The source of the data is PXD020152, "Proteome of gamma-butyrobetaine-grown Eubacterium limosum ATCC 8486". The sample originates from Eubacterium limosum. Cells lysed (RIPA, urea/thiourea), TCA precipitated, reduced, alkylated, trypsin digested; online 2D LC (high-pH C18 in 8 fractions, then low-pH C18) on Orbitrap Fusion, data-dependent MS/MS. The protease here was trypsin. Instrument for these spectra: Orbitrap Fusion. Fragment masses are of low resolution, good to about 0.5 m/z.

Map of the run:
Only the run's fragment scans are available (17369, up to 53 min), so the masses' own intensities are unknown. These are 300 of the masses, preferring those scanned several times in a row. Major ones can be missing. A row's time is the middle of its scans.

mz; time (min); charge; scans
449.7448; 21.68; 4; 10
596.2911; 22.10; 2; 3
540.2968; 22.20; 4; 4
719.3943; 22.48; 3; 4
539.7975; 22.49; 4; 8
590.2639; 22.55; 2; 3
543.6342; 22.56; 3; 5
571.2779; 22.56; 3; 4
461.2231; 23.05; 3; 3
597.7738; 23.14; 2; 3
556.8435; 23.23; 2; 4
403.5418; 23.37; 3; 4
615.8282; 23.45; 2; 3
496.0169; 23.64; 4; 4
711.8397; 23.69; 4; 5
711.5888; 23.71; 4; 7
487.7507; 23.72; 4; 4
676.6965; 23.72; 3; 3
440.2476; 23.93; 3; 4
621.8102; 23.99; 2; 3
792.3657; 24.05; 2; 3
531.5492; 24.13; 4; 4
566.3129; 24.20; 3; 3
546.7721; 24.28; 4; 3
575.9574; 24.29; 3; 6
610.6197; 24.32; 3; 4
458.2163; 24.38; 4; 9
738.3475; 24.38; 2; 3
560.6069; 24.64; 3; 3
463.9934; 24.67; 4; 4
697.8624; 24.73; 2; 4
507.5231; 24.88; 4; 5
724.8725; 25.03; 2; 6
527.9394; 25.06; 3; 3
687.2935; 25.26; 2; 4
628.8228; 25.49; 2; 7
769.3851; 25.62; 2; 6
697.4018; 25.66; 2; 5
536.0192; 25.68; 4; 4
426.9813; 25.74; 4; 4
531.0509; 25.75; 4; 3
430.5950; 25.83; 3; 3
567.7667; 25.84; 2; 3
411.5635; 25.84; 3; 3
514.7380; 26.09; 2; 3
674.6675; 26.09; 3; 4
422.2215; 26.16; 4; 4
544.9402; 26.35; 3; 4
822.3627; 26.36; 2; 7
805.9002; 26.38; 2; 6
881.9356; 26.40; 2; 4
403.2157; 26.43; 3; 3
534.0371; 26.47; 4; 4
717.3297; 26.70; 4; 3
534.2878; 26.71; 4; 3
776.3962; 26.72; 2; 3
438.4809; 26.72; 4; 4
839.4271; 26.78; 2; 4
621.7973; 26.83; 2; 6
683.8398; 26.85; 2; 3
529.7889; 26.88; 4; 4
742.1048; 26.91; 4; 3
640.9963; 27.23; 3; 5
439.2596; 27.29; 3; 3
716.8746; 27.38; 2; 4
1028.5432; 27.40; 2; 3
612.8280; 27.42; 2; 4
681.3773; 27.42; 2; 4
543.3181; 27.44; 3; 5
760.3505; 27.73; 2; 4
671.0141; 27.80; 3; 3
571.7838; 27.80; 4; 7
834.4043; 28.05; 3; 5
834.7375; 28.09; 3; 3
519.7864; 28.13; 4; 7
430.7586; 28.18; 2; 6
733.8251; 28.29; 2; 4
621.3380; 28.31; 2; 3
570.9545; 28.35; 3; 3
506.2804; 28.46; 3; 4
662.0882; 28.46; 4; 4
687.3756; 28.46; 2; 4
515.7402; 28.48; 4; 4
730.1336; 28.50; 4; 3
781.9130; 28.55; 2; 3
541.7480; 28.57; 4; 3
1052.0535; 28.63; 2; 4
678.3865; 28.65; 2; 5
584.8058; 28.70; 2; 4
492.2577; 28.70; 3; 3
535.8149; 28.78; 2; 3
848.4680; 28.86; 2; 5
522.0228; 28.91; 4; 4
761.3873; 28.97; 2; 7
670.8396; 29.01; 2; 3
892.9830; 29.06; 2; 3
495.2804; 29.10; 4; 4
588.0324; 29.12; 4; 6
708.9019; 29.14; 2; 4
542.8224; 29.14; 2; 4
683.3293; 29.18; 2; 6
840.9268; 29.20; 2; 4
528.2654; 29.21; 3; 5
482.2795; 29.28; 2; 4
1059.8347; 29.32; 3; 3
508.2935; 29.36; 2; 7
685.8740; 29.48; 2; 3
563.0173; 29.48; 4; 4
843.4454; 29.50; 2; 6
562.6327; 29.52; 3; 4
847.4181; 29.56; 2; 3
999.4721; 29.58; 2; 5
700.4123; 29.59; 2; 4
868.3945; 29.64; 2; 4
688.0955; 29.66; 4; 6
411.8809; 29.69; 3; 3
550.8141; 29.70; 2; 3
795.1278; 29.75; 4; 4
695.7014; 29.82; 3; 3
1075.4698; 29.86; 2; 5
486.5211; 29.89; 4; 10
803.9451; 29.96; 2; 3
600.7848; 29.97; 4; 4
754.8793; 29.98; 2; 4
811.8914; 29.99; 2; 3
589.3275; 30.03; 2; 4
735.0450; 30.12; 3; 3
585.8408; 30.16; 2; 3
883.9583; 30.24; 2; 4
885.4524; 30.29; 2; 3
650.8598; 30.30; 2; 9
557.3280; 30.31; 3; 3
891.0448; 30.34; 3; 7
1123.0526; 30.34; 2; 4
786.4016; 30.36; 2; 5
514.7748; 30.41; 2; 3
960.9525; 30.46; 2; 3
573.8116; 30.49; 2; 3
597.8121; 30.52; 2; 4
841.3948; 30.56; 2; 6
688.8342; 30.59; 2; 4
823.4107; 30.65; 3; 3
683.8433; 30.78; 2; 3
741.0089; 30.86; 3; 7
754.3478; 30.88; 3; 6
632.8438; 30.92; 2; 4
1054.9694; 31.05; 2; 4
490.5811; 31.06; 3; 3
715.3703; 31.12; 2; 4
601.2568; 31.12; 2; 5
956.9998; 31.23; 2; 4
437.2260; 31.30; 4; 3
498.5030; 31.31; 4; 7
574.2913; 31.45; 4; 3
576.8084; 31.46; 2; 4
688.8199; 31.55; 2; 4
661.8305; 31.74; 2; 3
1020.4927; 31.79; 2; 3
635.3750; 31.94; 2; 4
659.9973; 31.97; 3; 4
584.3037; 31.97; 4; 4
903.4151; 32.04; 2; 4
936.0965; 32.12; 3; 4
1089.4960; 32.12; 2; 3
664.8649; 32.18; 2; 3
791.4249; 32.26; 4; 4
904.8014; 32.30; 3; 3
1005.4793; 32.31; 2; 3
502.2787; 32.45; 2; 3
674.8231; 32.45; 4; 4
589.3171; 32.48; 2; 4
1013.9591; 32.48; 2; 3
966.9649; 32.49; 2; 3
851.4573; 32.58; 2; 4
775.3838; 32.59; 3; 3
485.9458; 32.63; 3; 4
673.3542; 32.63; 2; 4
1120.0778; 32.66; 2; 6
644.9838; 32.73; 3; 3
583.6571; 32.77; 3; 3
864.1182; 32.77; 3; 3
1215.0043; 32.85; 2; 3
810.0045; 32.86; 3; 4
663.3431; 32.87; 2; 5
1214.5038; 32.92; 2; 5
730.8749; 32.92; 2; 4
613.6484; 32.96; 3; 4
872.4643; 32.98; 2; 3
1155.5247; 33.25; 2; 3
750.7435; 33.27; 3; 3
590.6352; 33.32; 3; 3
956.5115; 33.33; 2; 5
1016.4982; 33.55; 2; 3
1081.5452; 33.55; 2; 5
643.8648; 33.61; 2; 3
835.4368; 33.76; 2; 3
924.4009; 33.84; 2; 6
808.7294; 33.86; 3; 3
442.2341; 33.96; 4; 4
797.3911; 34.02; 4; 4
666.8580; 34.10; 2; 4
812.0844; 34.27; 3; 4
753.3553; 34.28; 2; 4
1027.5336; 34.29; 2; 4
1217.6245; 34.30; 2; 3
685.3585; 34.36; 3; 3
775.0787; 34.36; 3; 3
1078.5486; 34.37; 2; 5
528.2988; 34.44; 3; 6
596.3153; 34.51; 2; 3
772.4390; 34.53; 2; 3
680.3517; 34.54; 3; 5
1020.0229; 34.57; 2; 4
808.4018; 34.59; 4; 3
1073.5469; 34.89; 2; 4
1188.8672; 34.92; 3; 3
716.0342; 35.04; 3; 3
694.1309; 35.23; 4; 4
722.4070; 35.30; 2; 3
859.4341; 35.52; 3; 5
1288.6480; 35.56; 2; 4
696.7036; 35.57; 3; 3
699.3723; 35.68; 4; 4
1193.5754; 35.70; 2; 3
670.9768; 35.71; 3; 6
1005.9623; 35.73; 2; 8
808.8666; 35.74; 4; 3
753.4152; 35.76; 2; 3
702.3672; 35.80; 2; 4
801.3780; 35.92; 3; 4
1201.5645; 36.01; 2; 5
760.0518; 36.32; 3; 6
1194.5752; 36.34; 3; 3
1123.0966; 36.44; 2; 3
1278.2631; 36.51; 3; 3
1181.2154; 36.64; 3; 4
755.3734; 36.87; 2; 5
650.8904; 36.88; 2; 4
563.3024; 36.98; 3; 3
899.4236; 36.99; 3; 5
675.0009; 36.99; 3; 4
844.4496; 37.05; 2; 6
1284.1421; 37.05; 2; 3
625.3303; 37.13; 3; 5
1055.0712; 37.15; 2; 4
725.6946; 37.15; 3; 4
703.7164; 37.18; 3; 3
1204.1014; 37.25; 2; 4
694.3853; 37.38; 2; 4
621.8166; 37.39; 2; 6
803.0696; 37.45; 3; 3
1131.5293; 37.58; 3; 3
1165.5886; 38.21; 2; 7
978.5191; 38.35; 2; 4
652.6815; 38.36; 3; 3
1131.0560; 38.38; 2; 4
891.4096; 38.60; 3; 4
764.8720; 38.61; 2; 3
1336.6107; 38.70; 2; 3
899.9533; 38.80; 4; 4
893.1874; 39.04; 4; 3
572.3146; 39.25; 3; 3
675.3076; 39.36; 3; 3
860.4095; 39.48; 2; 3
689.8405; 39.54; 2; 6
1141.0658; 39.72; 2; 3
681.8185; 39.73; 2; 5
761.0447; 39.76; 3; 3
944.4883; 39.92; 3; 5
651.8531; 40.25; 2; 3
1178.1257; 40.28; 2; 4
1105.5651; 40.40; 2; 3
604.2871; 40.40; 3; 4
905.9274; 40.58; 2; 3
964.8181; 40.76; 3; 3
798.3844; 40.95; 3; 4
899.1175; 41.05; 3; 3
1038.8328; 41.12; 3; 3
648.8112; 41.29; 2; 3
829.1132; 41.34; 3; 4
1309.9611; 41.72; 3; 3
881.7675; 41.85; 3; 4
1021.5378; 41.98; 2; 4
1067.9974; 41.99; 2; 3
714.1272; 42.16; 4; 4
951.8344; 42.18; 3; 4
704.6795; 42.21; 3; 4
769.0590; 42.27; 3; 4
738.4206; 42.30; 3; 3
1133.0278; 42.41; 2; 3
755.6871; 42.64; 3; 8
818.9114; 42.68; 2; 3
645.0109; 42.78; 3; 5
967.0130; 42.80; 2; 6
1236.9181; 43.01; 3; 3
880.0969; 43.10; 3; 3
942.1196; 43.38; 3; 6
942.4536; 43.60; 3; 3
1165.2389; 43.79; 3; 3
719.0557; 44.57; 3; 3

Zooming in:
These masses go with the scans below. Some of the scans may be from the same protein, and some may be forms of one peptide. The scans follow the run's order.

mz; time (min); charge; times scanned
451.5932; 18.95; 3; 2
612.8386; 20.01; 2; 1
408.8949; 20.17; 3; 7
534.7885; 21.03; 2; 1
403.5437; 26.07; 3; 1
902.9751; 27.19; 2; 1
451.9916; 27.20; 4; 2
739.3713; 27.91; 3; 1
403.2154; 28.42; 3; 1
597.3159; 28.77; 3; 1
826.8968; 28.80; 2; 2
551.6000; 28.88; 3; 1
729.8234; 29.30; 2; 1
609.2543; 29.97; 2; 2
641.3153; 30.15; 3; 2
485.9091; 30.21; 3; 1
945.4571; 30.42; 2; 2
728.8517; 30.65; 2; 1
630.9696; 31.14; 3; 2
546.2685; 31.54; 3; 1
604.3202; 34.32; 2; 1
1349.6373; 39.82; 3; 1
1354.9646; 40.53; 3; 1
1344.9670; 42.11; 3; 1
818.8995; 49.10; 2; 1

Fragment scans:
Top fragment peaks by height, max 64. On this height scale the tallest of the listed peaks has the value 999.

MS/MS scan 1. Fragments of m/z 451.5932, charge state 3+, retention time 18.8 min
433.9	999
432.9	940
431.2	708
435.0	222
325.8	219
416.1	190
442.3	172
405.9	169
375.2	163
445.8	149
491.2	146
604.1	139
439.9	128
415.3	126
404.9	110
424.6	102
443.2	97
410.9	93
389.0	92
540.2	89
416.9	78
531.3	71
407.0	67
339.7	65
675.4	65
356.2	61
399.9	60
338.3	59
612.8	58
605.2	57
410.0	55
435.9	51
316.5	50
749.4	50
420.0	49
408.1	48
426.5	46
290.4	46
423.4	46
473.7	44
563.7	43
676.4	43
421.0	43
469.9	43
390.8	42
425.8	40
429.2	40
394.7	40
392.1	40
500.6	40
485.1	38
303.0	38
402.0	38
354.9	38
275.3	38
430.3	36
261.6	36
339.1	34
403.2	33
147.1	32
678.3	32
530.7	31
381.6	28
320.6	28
What each peak is: 416.1 (y8++), 375.2 (b7++), 445.8 (p-H2O+++), 491.2 (y4), 604.1 (y5 or b11++), 389.0 (b3-H2O), 540.2 (b10++), 678.3 (b6)
Ranking:
1. RLHDGVAISEKK	99%
From: Trimethylamine methyltransferase (B2M23_02255, A0AAC9QRJ9)

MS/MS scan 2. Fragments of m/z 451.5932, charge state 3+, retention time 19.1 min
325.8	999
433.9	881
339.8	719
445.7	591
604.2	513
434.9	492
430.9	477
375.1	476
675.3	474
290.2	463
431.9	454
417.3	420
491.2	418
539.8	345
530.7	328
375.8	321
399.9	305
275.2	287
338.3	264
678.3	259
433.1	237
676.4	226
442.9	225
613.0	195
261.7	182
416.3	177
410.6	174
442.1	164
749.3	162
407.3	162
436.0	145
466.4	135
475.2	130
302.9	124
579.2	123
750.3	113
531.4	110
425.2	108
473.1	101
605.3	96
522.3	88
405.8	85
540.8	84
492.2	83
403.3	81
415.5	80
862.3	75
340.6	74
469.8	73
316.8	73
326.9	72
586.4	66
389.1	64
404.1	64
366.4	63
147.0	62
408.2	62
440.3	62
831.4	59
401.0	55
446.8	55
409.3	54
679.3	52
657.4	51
Same precursor as scan 1 and at about the same time. Shared peaks include that scan's b6, b7++, b10++, y4 and y8++.
What each peak is: 339.8 (b6++), 445.7 (p-H2O+++), 604.2 (b11++ or y5), 375.1 (b7++), 675.3 (y6), 290.2 (b5++), 491.2 (y4), 539.8 (b10++), 530.7 (b10-H2O++), 275.2 (y2), 338.3 (y6++), 678.3 (b6), 676.4 (y6 13C), 261.7 (b4++), 416.3 (y8++), 749.3 (b7), 407.3 (b3 or y8-H2O++), 466.4 (b9-H2O++), 475.2 (b9++), 302.9 (y5++), 579.2 (b5), 522.3 (b4), 492.2 (y4 13C), 586.4 (y5-H2O), 147.0 (y1), 831.4 (y8), 679.3 (b6 13C), 657.4 (y6-H2O)
Ranking:
1. RLHDGVAISEKK	99%
From: Trimethylamine methyltransferase (B2M23_02255, A0AAC9QRJ9)

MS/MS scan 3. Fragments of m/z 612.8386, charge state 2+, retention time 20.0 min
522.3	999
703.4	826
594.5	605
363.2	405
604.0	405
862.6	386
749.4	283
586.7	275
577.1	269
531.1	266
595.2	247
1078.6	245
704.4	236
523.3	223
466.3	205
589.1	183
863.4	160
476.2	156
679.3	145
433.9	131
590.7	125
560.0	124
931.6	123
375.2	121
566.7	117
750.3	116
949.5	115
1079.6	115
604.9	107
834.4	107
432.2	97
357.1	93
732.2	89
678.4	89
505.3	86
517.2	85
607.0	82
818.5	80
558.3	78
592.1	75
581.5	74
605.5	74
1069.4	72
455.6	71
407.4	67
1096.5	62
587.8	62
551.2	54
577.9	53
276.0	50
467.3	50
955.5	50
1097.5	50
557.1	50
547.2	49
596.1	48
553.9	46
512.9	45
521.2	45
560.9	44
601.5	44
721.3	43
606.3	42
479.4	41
Compared with scan 1, the neutral mass is about 128.10 Da lighter. The peaks in common include scan 1's b6 and b7++. Shifted by that mass: that scan's y4 to 363.2 (y3 here).
What each peak is: 522.3 (b4), 703.4 (y7), 363.2 (y3), 604.0 (p-H2O++), 862.6 (b8), 749.4 (b7), 1078.6 (b10), 704.4 (y7 13C), 523.3 (b4 13C), 863.4 (b8 13C), 476.2 (y4), 931.6 (b9-H2O), 375.2 (b7++), 750.3 (b7 13C), 949.5 (b9), 1079.6 (b10 13C), 678.4 (b6), 505.3 (b4-NH3), 818.5 (y8), 407.4 (b3), 955.5 (y9), 547.2 (y5)
Ranking:
1. RLHDGVAISEK	99%
From: Trimethylamine methyltransferase (B2M23_02255, A0AAC9QRJ9)

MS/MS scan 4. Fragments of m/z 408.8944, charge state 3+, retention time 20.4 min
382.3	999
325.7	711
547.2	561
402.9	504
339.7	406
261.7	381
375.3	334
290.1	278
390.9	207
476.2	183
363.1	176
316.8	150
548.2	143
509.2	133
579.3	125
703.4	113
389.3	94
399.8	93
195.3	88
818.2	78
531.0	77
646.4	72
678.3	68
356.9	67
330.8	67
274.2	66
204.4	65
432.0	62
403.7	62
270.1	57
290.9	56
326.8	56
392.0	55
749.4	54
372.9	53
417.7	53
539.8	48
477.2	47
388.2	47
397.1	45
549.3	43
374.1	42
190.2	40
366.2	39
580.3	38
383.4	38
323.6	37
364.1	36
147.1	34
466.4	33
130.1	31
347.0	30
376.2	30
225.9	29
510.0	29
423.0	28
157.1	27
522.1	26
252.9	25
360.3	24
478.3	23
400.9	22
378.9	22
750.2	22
Same neutral mass as scan 3, in a different charge state and at about the same time. Shared peaks include scan 3's b6, b7, b7++, y3, y4, y5, y7 and y8.
What each peak is: 547.2 (y5), 402.9 (p-H2O+++), 339.7 (b6++), 261.7 (b4++), 375.3 (b7++), 290.1 (b5++), 476.2 (y4), 363.1 (y3), 548.2 (y5 13C), 579.3 (b5), 703.4 (y7), 389.3 (b3-H2O), 195.3 (b3-H2O++), 818.2 (y8), 646.4 (y6), 678.3 (b6), 274.2 (y5++), 270.1 (b2), 749.4 (b7), 539.8 (b10++), 477.2 (y4 13C), 580.3 (b5 13C), 364.1 (y3 13C), 147.1 (y1), 750.2 (b7 13C)
Ranking:
1. RLHDGVAISEK	99%
From: Trimethylamine methyltransferase (B2M23_02255, A0AAC9QRJ9)

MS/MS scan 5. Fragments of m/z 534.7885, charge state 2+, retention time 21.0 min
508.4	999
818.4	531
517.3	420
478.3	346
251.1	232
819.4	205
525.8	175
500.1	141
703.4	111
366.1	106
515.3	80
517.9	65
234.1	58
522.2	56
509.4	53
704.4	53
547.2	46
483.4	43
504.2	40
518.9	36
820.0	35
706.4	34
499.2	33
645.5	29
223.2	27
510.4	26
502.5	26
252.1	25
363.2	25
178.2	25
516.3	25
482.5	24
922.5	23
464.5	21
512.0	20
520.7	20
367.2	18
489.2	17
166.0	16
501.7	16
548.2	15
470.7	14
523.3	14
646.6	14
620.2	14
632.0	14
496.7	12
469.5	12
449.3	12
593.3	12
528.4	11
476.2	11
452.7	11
Against scan 4, the neutral mass is about 156.10 Da lighter. The peaks in common include that scan's y3, y5, y7 and y8. Moved by the same mass: that scan's b6 to 522.2 (b5 here), b7 to 593.3 (b6 here).
What each peak is: 818.4 (y8), 478.3 (y9++), 251.1 (b2), 819.4 (y8 13C), 525.8 (p-H2O++), 703.4 (y7), 366.1 (b3), 234.1 (b2-NH3), 522.2 (b5), 704.4 (y7 13C), 547.2 (y5), 504.2 (b5-H2O), 706.4 (b7), 223.2 (a2), 363.2 (y3), 922.5 (b9), 367.2 (b3 13C), 548.2 (y5 13C), 523.3 (b5 13C), 593.3 (b6)
Ranking:
1. LHDGVAISEK	99%
From: Trimethylamine methyltransferase (B2M23_02255, A0AAC9QRJ9)

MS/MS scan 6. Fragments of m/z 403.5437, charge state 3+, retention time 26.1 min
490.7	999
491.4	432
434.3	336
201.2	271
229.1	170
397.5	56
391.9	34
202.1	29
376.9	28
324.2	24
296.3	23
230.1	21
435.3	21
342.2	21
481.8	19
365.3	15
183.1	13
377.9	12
What each peak is: 490.7 (y8++), 434.3 (y7++), 201.2 (a2), 229.1 (b2), 376.9 (y6++), 324.2 (b3-H2O), 342.2 (b3)
Ranking:
1. DLLN(deam)EHLPEK	70%
2. other	30%
From: Trimethylamine methyltransferase (B2M23_02255, A0AAC9QRJ9), if the peptide is right

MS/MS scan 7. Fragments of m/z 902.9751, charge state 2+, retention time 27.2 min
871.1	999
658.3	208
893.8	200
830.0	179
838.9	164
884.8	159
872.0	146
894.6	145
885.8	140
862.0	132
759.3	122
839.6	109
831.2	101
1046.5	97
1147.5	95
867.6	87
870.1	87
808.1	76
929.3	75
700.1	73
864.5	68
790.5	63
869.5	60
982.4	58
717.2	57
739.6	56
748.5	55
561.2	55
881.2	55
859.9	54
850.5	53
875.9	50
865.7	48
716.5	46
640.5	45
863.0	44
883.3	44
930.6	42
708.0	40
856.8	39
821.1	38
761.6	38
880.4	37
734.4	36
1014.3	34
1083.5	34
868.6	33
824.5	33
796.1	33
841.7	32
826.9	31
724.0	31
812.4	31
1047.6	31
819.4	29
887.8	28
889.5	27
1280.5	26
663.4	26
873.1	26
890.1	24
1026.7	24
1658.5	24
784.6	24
What each peak is: 658.3 (y5), 893.8 (p-H2O++), 830.0 (b14++ or y14-H2O++), 838.9 (y14++), 759.3 (y6), 1046.5 (b9), 1147.5 (b10), 929.3 (y8), 790.5 (y13++), 561.2 (y4), 1047.6 (b9 13C)
Ranking:
1. KPM(ox)YNILGITPHNYK	99%
From: Trimethylamine methyltransferase (B2M23_02255, A0AAC9QRJ9)

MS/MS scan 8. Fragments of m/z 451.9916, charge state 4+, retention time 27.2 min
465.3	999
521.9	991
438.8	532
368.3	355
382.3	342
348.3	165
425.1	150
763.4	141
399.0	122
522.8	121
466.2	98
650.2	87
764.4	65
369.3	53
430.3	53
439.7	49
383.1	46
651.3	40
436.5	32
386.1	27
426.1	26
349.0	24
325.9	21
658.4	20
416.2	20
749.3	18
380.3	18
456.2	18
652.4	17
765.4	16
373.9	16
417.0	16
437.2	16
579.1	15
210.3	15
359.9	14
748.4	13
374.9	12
What each peak is: 465.3 (y8++), 521.9 (y9++), 438.8 (b7++), 382.3 (b6++), 348.3 (y9+++), 763.4 (b6), 650.2 (b5), 764.4 (b6 13C), 651.3 (b5 13C), 386.1 (y10+++), 325.9 (b5++)
Ranking:
1. KPM(ox)YNILGITPHNYK	99%
From: Trimethylamine methyltransferase (B2M23_02255, A0AAC9QRJ9)

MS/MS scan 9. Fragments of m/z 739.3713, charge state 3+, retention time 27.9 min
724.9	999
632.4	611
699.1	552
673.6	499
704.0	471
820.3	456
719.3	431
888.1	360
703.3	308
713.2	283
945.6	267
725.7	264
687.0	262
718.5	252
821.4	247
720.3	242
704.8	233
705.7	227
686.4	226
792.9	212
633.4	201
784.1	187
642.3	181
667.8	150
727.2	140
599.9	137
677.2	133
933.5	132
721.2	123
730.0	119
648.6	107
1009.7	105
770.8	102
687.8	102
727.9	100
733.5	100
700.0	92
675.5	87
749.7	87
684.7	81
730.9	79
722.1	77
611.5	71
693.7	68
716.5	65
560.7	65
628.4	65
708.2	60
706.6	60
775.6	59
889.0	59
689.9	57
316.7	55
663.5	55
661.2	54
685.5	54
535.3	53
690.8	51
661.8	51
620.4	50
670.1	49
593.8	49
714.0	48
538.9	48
What each peak is: 632.4 (y5), 699.1 (b11++), 673.6 (y16+++), 820.3 (y7), 719.3 (y6), 888.1 (y14++), 945.6 (y15++), 821.4 (y7 13C), 720.3 (y6 13C), 792.9 (b13++), 633.4 (y5 13C), 784.1 (b13-H2O++), 642.3 (b10++), 933.5 (y8), 1009.7 (y16++), 749.7 (b12++), 560.7 (b9++), 316.7 (y5++), 535.3 (y4)
Ranking:
1. TPKDYREETYLTSPVFNR	99%
From: Trimethylamine methyltransferase (B2M23_02255, A0AAC9QRJ9)

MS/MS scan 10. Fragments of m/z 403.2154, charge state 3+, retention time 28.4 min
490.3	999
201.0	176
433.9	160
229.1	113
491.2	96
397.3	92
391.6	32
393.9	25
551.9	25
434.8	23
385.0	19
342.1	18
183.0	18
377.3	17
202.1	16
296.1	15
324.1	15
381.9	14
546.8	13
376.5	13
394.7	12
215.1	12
What each peak is: 490.3 (y8++), 201.0 (a2), 433.9 (y7++), 229.1 (b2), 397.3 (p-H2O+++)
Ranking:
1. DLLNEHLPEK	90%
From: Trimethylamine methyltransferase (B2M23_02255, A0AAC9QRJ9)

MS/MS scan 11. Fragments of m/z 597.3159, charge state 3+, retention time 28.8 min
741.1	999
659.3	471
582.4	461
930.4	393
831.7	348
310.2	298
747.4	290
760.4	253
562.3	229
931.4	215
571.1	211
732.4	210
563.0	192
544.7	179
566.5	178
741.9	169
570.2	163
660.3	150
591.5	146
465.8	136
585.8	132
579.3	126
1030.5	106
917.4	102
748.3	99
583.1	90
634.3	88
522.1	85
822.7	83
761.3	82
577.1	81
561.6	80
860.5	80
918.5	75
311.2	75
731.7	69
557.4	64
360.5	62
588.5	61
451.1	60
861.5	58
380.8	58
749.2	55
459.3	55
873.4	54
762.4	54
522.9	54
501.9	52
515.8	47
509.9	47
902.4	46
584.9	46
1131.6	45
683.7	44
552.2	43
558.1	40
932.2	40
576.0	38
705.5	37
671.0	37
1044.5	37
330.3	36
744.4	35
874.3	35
What each peak is: 741.1 (b13++), 659.3 (y5), 930.4 (y8), 831.7 (y14++), 310.2 (y2), 747.4 (b6), 760.4 (y6), 562.3 (y4), 931.4 (y8 13C), 566.5 (b10++), 660.3 (y5 13C), 591.5 (p-H2O+++), 465.8 (y8++), 579.3 (y10++), 1030.5 (b9), 917.4 (b8), 748.3 (b6 13C), 634.3 (b5), 822.7 (b14++ or y14-H2O++), 761.3 (y6 13C), 860.5 (b7), 918.5 (b8 13C), 459.3 (b8++), 873.4 (y7), 515.8 (b9++), 1131.6 (b10), 330.3 (y5++), 874.3 (y7 13C)
Ranking:
1. KPMYNILGITPHN(deam)YK	98%
From: Trimethylamine methyltransferase (B2M23_02255, A0AAC9QRJ9)

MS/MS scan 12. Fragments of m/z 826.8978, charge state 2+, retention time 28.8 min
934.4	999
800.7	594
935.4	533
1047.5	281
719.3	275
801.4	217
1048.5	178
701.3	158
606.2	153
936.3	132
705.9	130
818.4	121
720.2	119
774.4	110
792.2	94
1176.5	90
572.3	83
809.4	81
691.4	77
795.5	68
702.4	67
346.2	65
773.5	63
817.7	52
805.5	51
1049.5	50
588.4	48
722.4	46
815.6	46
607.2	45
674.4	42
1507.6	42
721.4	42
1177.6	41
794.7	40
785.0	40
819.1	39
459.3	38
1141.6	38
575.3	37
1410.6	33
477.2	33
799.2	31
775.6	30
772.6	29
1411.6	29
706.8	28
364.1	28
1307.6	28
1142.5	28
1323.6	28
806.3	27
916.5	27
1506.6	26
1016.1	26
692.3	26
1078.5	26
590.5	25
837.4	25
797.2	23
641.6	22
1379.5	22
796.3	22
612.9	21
What each peak is: 934.4 (y8), 935.4 (y8 13C), 1047.5 (y9), 719.3 (b6), 1048.5 (y9 13C), 701.3 (b6-H2O), 606.2 (b5), 705.9 (y12++), 720.2 (b6 13C), 1176.5 (y10), 691.4 (a6), 702.4 (b6-H2O 13C), 346.2 (y3), 588.4 (b5-H2O), 722.4 (y6), 607.2 (b5 13C), 1177.6 (y10 13C), 459.3 (b4-H2O), 575.3 (y5), 1410.6 (y12), 477.2 (b4), 1411.6 (y12 13C), 1307.6 (b11), 1323.6 (y11), 1506.6 (b13), 1078.5 (b9), 837.4 (y7)
Ranking:
1. IESFELPDM(ox)TQAQK	99%
From: Trimethylamine methyltransferase (B2M23_02255, A0AAC9QRJ9)

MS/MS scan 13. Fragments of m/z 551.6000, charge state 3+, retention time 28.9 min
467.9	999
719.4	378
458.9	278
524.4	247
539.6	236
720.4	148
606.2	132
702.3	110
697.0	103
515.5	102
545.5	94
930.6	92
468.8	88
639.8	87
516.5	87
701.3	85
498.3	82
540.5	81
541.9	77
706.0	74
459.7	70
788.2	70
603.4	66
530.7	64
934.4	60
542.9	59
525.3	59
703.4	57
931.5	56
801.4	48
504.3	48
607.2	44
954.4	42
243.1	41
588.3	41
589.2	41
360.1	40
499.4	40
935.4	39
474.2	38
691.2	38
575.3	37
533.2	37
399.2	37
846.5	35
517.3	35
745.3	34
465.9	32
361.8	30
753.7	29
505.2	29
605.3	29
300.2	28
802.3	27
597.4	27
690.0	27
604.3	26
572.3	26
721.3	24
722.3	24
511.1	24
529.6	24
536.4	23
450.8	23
Same neutral mass as scan 12, at another charge and at about the same time. Shared peaks include scan 12's b5, b6, y5, y8 and y12++.
What each peak is: 467.9 (y8++), 719.4 (b6), 458.9 (y8-H2O++), 524.4 (y9++), 539.6 (b9++), 720.4 (b6 13C), 606.2 (b5), 697.0 (y12-H2O++), 701.3 (b6-H2O), 706.0 (y12++), 934.4 (y8), 607.2 (b5 13C), 243.1 (b2), 588.3 (b5-H2O), 935.4 (y8 13C), 474.2 (y4), 575.3 (y5)
Ranking:
1. IESFELPDM(ox)TQAQK	99%
From: Trimethylamine methyltransferase (B2M23_02255, A0AAC9QRJ9)

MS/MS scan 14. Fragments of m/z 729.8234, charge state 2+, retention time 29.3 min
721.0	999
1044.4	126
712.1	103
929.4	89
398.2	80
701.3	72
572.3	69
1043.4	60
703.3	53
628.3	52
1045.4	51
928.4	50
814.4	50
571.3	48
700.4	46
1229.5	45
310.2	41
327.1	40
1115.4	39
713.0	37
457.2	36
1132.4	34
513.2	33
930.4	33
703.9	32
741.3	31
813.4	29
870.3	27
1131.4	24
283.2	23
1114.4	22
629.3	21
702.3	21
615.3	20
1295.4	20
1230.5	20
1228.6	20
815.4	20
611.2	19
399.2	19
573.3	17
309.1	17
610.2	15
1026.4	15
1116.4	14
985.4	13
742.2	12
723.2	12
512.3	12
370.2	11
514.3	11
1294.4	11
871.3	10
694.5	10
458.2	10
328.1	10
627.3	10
What each peak is: 721.0 (p-H2O++), 398.2 (b4-H2O), 1043.4 (y8), 628.3 (b6-H2O), 928.4 (y7), 571.3 (y4), 700.4 (y5), 1229.5 (y10), 310.2 (y2), 327.1 (b3-H2O), 457.2 (y3), 1132.4 (b10-NH3), 513.2 (b5-H2O), 741.3 (b7-H2O), 813.4 (y6), 870.3 (b8-H2O), 1131.4 (b10-H2O), 1114.4 (y9), 615.3 (y10++), 1230.5 (y10 13C), 458.2 (y3 13C)
Ranking:
1. QTN(deam)ADDLENFYK	95%
From: Trimethylamine methyltransferase (B2M23_02255, A0AAC9QRJ9)

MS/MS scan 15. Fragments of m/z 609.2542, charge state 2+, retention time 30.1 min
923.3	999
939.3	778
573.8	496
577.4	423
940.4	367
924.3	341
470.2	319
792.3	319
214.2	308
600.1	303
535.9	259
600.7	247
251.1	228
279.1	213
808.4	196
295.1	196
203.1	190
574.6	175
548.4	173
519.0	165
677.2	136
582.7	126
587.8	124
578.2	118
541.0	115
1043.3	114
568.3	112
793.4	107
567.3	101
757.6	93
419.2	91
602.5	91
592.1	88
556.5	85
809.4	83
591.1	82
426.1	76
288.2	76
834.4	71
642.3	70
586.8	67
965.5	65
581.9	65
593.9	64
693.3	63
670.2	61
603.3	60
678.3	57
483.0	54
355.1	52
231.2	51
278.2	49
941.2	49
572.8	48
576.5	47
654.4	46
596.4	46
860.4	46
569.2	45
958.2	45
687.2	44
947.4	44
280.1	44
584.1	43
What each peak is: 939.3 (y7), 940.4 (y7 13C), 470.2 (y7++), 792.3 (y6), 600.1 (p-H2O++), 535.9 (y8++), 251.1 (a2), 279.1 (b2), 548.4 (y4), 677.2 (y5), 541.0 (b4), 1043.3 (b8), 793.4 (y6 13C), 419.2 (y3), 426.1 (b3), 288.2 (y2), 670.2 (b5), 678.3 (y5 13C)
Ranking:
1. FMM(ox)DEEMLR	75%
2. FM(ox)MDEEMLR	25%
Too few site-determining ions to place the modification firmly.
From: Trimethylamine methyltransferase (B2M23_02255, A0AAC9QRJ9)

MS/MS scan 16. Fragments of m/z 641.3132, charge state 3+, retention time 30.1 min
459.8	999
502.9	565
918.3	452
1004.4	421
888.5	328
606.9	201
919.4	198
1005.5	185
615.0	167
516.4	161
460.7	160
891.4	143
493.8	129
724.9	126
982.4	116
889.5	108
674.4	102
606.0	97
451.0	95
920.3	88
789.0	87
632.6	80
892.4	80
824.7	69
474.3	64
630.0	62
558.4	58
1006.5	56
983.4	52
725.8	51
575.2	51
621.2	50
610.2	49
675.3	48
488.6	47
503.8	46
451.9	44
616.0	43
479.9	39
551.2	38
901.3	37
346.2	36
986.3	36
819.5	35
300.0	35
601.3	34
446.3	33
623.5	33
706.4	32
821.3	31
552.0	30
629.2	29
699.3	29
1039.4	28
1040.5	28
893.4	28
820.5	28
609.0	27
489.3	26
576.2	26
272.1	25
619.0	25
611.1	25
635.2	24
Against scan 13, the neutral mass is about 269.14 Da heavier. Shared peaks include that scan's y4 and y5. Shifted by that mass, divided by the ion's charge: scan 13's b9++ to 674.4 (b11++ here).
What each peak is: 459.8 (y8++), 502.9 (b8++), 918.3 (y8), 1004.4 (b8), 888.5 (b15++), 919.4 (y8 13C), 1005.5 (b8 13C), 516.4 (y9++), 891.4 (b7), 493.8 (b8-H2O++), 724.9 (b12++), 674.4 (b11++), 789.0 (b13++), 892.4 (b7 13C), 474.3 (y4), 575.2 (y5), 551.2 (b9++), 346.2 (y3), 706.4 (y6), 821.3 (y7), 576.2 (y5 13C)
Ranking:
1. ERIESFELPDMTQAQK	99%
From: Trimethylamine methyltransferase (B2M23_02255, A0AAC9QRJ9)

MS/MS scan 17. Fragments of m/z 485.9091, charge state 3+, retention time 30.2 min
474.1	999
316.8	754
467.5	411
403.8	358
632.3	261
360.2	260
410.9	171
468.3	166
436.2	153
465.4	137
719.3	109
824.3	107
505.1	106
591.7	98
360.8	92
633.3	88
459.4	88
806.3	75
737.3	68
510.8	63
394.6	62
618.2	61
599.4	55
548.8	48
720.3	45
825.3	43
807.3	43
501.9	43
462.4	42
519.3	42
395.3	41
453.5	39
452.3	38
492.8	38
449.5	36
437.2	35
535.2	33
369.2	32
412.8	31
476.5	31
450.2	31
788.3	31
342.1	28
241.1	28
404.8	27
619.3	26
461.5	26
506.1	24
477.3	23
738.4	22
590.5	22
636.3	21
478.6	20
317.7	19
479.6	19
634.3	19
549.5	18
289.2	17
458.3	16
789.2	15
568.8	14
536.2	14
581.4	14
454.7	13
Against scan 9, this peptide measures about 760.39 Da lighter. Shared peaks include scan 9's y4, y5 and y5++.
What each peak is: 316.8 (y5++), 467.5 (y8++), 403.8 (b7-H2O++), 632.3 (y5), 360.2 (b3 or y6++), 410.9 (y7++), 436.2 (y3), 719.3 (y6 or b6-H2O), 824.3 (b7), 505.1 (b4-H2O), 633.3 (y5 13C), 806.3 (b7-H2O), 737.3 (b6), 618.2 (b5-H2O), 599.4 (y10++), 548.8 (y9++), 825.3 (b7 13C), 807.3 (b7-H2O 13C), 437.2 (y3 13C), 535.2 (y4), 342.1 (b3-H2O), 619.3 (b5-H2O 13C), 506.1 (b4-H2O 13C), 738.4 (b6 13C), 636.3 (b5), 536.2 (y4 13C)
Ranking:
1. EETYLTSPVFNR	99%
From: Trimethylamine methyltransferase (B2M23_02255, A0AAC9QRJ9)

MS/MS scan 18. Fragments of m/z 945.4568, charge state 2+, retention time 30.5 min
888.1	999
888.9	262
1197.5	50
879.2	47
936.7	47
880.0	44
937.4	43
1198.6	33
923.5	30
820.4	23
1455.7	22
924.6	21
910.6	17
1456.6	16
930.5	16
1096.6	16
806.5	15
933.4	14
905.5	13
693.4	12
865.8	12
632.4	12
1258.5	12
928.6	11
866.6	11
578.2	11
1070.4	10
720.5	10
What each peak is: 888.1 (y14++), 1197.5 (y10), 936.7 (p-H2O++), 1198.6 (y10 13C), 820.4 (y7), 1455.7 (y12), 1456.6 (y12 13C), 1258.5 (b10)
Ranking:
1. DYREETYLTSPVFNR	99%
From: Trimethylamine methyltransferase (B2M23_02255, A0AAC9QRJ9)

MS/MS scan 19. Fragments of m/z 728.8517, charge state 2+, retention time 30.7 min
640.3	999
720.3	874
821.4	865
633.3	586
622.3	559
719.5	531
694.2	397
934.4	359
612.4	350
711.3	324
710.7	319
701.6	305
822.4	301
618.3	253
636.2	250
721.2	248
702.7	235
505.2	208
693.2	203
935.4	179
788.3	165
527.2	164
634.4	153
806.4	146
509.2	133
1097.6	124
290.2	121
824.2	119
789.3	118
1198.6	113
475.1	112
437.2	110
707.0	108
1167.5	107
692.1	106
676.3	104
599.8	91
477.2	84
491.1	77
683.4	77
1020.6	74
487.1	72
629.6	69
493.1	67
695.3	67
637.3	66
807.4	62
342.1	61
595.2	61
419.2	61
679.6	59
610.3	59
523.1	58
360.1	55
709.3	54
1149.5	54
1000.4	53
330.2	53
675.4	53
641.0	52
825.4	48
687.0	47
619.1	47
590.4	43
Against scan 17, the neutral mass is about 0.98 Da heavier. The peaks in common include scan 17's b5, b7 and y10++.
What each peak is: 720.3 (y6), 821.4 (y7), 633.3 (y5), 719.5 (p-H2O++), 934.4 (y8), 822.4 (y7 13C), 618.3 (b5-H2O), 636.2 (b5), 721.2 (y6 13C), 505.2 (b4-H2O), 935.4 (y8 13C), 634.4 (y5 13C), 1097.6 (y9), 290.2 (y2), 824.2 (b7), 1198.6 (y10), 437.2 (y3), 1167.5 (b10), 599.8 (y10++), 1020.6 (b9), 637.3 (b5 13C), 342.1 (b3-H2O), 419.2 (y3-H2O), 523.1 (b4), 360.1 (b3), 709.3 (a6), 1149.5 (b10-H2O)
Ranking:
1. EETYLTSPVFN(deam)R	99%
From: Trimethylamine methyltransferase (B2M23_02255, A0AAC9QRJ9)

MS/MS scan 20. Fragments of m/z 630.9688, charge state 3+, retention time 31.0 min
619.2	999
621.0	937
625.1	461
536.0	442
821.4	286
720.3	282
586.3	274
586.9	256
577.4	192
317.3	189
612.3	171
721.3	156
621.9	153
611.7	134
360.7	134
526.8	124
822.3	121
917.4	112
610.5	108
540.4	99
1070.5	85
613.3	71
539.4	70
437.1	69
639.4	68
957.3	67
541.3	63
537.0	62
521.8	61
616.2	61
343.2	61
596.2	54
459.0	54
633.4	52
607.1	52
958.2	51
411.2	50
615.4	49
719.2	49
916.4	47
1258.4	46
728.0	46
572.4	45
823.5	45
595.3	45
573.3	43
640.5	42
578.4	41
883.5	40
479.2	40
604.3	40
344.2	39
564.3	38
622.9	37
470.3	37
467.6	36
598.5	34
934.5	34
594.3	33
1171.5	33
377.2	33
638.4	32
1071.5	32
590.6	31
Against scan 19, this peptide measures about 434.20 Da heavier. The peaks in common include that scan's y3, y5, y6, y7 and y8. Shifted by that mass: scan 19's b4 to 957.3 (b7 here), b5 to 1070.5 (b8 here), b7 to 1258.4 (b10 here).
What each peak is: 621.0 (b10-H2O++), 625.1 (p-H2O+++), 536.0 (b8++), 821.4 (y7), 720.3 (y6), 586.3 (b9++), 577.4 (b9-H2O++), 317.3 (y5++), 721.3 (y6 13C), 360.7 (y6++), 526.8 (b8-H2O++), 822.3 (y7 13C), 917.4 (y8-NH3), 540.4 (y9-H2O++), 1070.5 (b8), 437.1 (y3), 957.3 (b7), 616.2 (y5-NH3), 633.4 (y5), 958.2 (b7 13C), 411.2 (y7++), 916.4 (y8-H2O), 1258.4 (b10), 728.0 (b12++), 479.2 (b7++), 564.3 (b4), 934.5 (y8), 1171.5 (b9), 1071.5 (b8 13C)
Ranking:
1. DYREETYLTSPVFN(deam)R	95%
From: Trimethylamine methyltransferase (B2M23_02255, A0AAC9QRJ9)

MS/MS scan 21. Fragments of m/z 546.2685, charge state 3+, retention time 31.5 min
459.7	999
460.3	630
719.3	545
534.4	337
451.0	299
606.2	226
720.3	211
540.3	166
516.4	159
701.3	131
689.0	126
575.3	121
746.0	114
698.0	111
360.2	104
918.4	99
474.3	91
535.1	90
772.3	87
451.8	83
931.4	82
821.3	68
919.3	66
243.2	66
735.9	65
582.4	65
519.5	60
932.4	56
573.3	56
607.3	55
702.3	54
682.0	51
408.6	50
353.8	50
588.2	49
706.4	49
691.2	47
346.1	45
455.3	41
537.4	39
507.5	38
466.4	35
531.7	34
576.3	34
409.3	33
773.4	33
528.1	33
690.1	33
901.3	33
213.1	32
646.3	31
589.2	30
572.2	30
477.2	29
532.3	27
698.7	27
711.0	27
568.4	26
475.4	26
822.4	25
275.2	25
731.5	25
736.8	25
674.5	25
Relative to scan 13, this peptide measures about 15.99 Da lighter. Recurring here: scan 13's b2, b5, b6, y4 and y5. Moved by the same mass, divided by the ion's charge: that scan's b9++ to 531.7, y8 to 918.4, y8++ to 459.7, y9++ to 516.4, y12++ to 698.0.
What each peak is: 459.7 (y8++), 719.3 (b6), 606.2 (b5), 720.3 (b6 13C), 540.3 (p-H2O+++), 516.4 (y9++), 701.3 (b6-H2O), 689.0 (y12-H2O++), 575.3 (y5), 746.0 (b13++), 698.0 (y12++), 360.2 (b6++), 918.4 (y8), 474.3 (y4), 931.4 (b8), 821.3 (y7), 919.3 (y8 13C), 243.2 (b2), 932.4 (b8 13C), 607.3 (b5 13C), 702.3 (b6-H2O 13C), 588.2 (b5-H2O), 706.4 (y6), 531.7 (b9++), 576.3 (y5 13C), 477.2 (b4), 475.4 (y4 13C), 822.4 (y7 13C), 275.2 (y2)
Ranking:
1. IESFELPDMTQAQK	99%
From: Trimethylamine methyltransferase (B2M23_02255, A0AAC9QRJ9)

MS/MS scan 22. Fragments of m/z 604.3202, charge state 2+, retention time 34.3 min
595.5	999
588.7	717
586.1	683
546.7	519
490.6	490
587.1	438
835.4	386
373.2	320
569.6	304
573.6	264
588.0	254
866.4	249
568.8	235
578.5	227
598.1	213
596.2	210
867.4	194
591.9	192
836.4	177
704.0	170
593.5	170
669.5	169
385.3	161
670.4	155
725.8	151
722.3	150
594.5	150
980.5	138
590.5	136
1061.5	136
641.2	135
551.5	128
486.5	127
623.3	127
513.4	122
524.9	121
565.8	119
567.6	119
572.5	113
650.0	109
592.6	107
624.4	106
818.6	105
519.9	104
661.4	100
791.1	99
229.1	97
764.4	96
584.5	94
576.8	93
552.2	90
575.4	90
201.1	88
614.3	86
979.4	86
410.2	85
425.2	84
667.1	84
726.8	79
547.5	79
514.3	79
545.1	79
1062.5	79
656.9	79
What each peak is: 595.5 (p-H2O++), 546.7 (y9++), 490.6 (y8++), 835.4 (b7), 373.2 (y3), 866.4 (y7), 836.4 (b7 13C), 722.3 (b6), 1061.5 (b9), 486.5 (y4), 623.3 (y5), 229.1 (b2), 201.1 (a2), 979.4 (y8), 1062.5 (b9 13C)
Ranking:
1. DLLNEHLPEK	99%
From: Trimethylamine methyltransferase (B2M23_02255, A0AAC9QRJ9)

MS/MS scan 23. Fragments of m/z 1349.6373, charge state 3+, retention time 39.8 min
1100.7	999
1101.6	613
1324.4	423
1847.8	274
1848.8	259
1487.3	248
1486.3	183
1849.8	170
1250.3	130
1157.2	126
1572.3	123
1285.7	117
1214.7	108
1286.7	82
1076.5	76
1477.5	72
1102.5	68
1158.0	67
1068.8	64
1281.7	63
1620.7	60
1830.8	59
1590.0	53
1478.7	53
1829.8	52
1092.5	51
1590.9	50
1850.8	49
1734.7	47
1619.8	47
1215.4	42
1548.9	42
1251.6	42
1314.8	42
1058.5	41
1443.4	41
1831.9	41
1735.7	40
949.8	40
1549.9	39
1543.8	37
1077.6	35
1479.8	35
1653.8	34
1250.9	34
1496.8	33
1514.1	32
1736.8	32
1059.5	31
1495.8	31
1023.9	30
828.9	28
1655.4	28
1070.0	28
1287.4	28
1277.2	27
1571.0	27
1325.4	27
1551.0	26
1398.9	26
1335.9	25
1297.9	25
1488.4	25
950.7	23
What each peak is: 1100.7 (y20++), 1847.8 (b18), 1848.8 (b18 13C), 1486.3 (y28++), 1250.3 (y23++ or b12), 1157.2 (y21++), 1285.7 (y24++), 1214.7 (y22++), 1076.5 (b10), 1829.8 (b18-H2O), 1734.7 (b17), 1619.8 (b16), 1058.5 (b10-H2O), 1735.7 (b17 13C), 1077.6 (b10 13C), 1059.5 (b10-H2O 13C), 1655.4 (y15), 1571.0 (y30++)
Ranking:
1. IINTSDVYGISSQVAADIPGFENC(cam)PTESALAQM(ox)AMMAK	50%
2. IINTSDVYGISSQVAADIPGFENC(cam)PTESALAQMAM(ox)MAK	35%
3. IINTSDVYGISSQVAADIPGFENC(cam)PTESALAQMAMM(ox)AK	5%
Too few site-determining ions to place the modification firmly.
From: Trimethylamine methyltransferase (B2M23_02255, A0AAC9QRJ9)

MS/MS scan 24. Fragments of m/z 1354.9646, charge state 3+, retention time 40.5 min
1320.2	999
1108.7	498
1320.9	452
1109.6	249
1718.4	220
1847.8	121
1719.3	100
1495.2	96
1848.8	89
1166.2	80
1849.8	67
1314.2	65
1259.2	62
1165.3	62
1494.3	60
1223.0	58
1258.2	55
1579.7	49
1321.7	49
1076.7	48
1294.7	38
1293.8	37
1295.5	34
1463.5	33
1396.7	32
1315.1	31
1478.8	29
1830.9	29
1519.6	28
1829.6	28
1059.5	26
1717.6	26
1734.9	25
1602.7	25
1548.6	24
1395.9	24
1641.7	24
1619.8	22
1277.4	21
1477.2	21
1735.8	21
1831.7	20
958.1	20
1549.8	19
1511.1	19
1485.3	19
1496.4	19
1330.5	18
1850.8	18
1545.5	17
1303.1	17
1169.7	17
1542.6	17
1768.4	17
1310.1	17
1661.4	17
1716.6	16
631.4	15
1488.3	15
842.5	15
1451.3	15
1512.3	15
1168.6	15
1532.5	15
What each peak is: 1108.7 (y20++), 1847.8 (b18), 1848.8 (b18 13C), 1165.3 (y21++), 1494.3 (y28++), 1258.2 (y23++), 1076.7 (b10), 1293.8 (y24++), 1396.7 (y13-H2O), 1059.5 (b10-NH3), 1734.9 (b17), 1548.6 (b15), 1619.8 (b16), 1735.8 (b17 13C), 1549.8 (b15 13C)
Ranking:
1. IINTSDVYGISSQVAADIPGFENC(cam)PTESALAQM(ox)AMM(ox)AK	30%
2. IINTSDVYGISSQVAADIPGFENC(cam)PTESALAQMAM(ox)M(ox)AK	20%
3. IINTSDVYGISSQVAADIPGFENC(cam)PTESALAQM(ox)AM(ox)MAK	10%
4. other	40%
Too few site-determining ions to place the modification firmly.
From: Trimethylamine methyltransferase (B2M23_02255, A0AAC9QRJ9), if the peptide is right

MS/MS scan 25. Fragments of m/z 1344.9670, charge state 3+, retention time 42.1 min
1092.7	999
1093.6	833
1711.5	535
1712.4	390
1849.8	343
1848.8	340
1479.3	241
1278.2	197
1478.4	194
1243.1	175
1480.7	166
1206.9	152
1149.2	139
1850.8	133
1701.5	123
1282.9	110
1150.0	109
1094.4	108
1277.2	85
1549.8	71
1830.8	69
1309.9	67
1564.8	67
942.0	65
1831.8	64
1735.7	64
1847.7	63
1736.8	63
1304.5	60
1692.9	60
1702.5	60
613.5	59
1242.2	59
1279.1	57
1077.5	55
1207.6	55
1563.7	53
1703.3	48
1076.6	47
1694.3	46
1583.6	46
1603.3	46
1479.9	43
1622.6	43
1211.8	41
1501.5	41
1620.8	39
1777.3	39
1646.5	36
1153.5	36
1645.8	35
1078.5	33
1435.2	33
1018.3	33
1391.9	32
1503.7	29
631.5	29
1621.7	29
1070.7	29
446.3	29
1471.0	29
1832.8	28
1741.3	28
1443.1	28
What each peak is: 1092.7 (y20++), 1849.8 (b18 13C), 1848.8 (b18), 1478.4 (b14 or y28++), 1206.9 (y22++), 1149.2 (y21++), 1277.2 (b24++ or y24++), 1830.8 (b18-H2O), 1831.8 (b18-H2O 13C), 1735.7 (b17), 1736.8 (b17 13C), 1242.2 (y23++), 1563.7 (y30++), 1622.6 (y15-NH3), 1620.8 (b16), 1435.2 (y27++), 1621.7 (b16 13C), 1741.3 (b33++)
Ranking:
1. IINTSDVYGISSQ(deam)VAADIPGFENC(cam)PTESALAQMAMMAK as its M+1 isotope	50%
2. IIN(deam)TSDVYGISSQVAADIPGFENC(cam)PTESALAQMAMMAK as its M+1 isotope	30%
3. other	20%
From: Trimethylamine methyltransferase (B2M23_02255, A0AAC9QRJ9), if the peptide is right

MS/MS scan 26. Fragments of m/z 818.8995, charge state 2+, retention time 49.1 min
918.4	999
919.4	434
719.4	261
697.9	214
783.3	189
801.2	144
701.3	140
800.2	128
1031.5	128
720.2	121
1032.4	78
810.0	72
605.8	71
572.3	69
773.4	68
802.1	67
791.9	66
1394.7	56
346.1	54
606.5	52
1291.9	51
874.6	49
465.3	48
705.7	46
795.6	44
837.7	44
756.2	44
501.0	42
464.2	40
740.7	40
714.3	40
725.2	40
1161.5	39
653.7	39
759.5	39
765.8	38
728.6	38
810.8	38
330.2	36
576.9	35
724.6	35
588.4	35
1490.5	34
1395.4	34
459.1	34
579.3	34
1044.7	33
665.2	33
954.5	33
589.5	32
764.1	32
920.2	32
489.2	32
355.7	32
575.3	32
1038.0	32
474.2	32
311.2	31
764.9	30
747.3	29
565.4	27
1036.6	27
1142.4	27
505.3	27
The same neutral mass as scan 21, in a different charge state, but 18 min later. Shared peaks include that scan's b6, y4, y5, y8 and y12++.
What each peak is: 918.4 (y8), 919.4 (y8 13C), 719.4 (b6), 697.9 (y12++), 701.3 (b6-H2O), 1031.5 (y9), 720.2 (b6 13C), 1032.4 (y9 13C), 810.0 (p-H2O++), 1394.7 (y12), 346.1 (y3), 330.2 (b3), 459.1 (b4-H2O), 575.3 (y5), 474.2 (y4)
Ranking:
1. IESFELPDMTQAQK	99%
From: Trimethylamine methyltransferase (B2M23_02255, A0AAC9QRJ9)

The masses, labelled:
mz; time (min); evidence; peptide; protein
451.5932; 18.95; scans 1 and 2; RLHDGVAISEKK; Trimethylamine methyltransferase (A0AAC9QRJ9)
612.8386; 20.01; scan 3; RLHDGVAISEK; Trimethylamine methyltransferase (A0AAC9QRJ9)
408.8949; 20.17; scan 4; RLHDGVAISEK; Trimethylamine methyltransferase (A0AAC9QRJ9)
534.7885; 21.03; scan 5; LHDGVAISEK; Trimethylamine methyltransferase (A0AAC9QRJ9)
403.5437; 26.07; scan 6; DLLN(deam)EHLPEK (uncertain); Trimethylamine methyltransferase (A0AAC9QRJ9), if the peptide is right
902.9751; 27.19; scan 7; KPM(ox)YNILGITPHNYK; Trimethylamine methyltransferase (A0AAC9QRJ9)
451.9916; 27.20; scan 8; KPM(ox)YNILGITPHNYK; Trimethylamine methyltransferase (A0AAC9QRJ9)
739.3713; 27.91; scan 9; TPKDYREETYLTSPVFNR; Trimethylamine methyltransferase (A0AAC9QRJ9)
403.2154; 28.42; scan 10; DLLNEHLPEK; Trimethylamine methyltransferase (A0AAC9QRJ9)
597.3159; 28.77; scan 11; KPMYNILGITPHN(deam)YK; Trimethylamine methyltransferase (A0AAC9QRJ9)
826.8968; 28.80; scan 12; IESFELPDM(ox)TQAQK; Trimethylamine methyltransferase (A0AAC9QRJ9)
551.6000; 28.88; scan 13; IESFELPDM(ox)TQAQK; Trimethylamine methyltransferase (A0AAC9QRJ9)
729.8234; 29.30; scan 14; QTN(deam)ADDLENFYK; Trimethylamine methyltransferase (A0AAC9QRJ9)
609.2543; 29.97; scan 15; FMM(ox)DEEMLR (site uncertain); Trimethylamine methyltransferase (A0AAC9QRJ9)
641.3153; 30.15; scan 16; ERIESFELPDMTQAQK; Trimethylamine methyltransferase (A0AAC9QRJ9)
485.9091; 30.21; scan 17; EETYLTSPVFNR; Trimethylamine methyltransferase (A0AAC9QRJ9)
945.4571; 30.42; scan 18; DYREETYLTSPVFNR; Trimethylamine methyltransferase (A0AAC9QRJ9)
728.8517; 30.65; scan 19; EETYLTSPVFN(deam)R; Trimethylamine methyltransferase (A0AAC9QRJ9)
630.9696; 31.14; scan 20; DYREETYLTSPVFN(deam)R; Trimethylamine methyltransferase (A0AAC9QRJ9)
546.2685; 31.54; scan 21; IESFELPDMTQAQK; Trimethylamine methyltransferase (A0AAC9QRJ9)
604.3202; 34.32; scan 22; DLLNEHLPEK; Trimethylamine methyltransferase (A0AAC9QRJ9)
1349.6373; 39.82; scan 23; IINTSDVYGISSQVAADIPGFENC(cam)PTESALAQM(ox)AMMAK (site uncertain); Trimethylamine methyltransferase (A0AAC9QRJ9)
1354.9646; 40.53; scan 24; IINTSDVYGISSQVAADIPGFENC(cam)PTESALAQM(ox)AMM(ox)AK (only a guess); Trimethylamine methyltransferase (A0AAC9QRJ9), if the peptide is right
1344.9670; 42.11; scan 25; IINTSDVYGISSQ(deam)VAADIPGFENC(cam)PTESALAQMAMMAK as its M+1 isotope (uncertain); Trimethylamine methyltransferase (A0AAC9QRJ9), if the peptide is right
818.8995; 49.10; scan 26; IESFELPDMTQAQK; Trimethylamine methyltransferase (A0AAC9QRJ9)

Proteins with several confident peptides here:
- Scans 1, 2, 3, 4, 5, 7, 8, 9, 10, 11, 12, 13, 14, 15, 16, 17, 18, 19, 20, 21, 22, 23 and 26: 13 peptides of Trimethylamine methyltransferase (B2M23_02255, A0AAC9QRJ9). These scans cover residues 110-159, 163-177, 371-379, 383-394, 414-431 and 455-480 of its 484 residues. Scans 6, 24 and 25 may belong here too.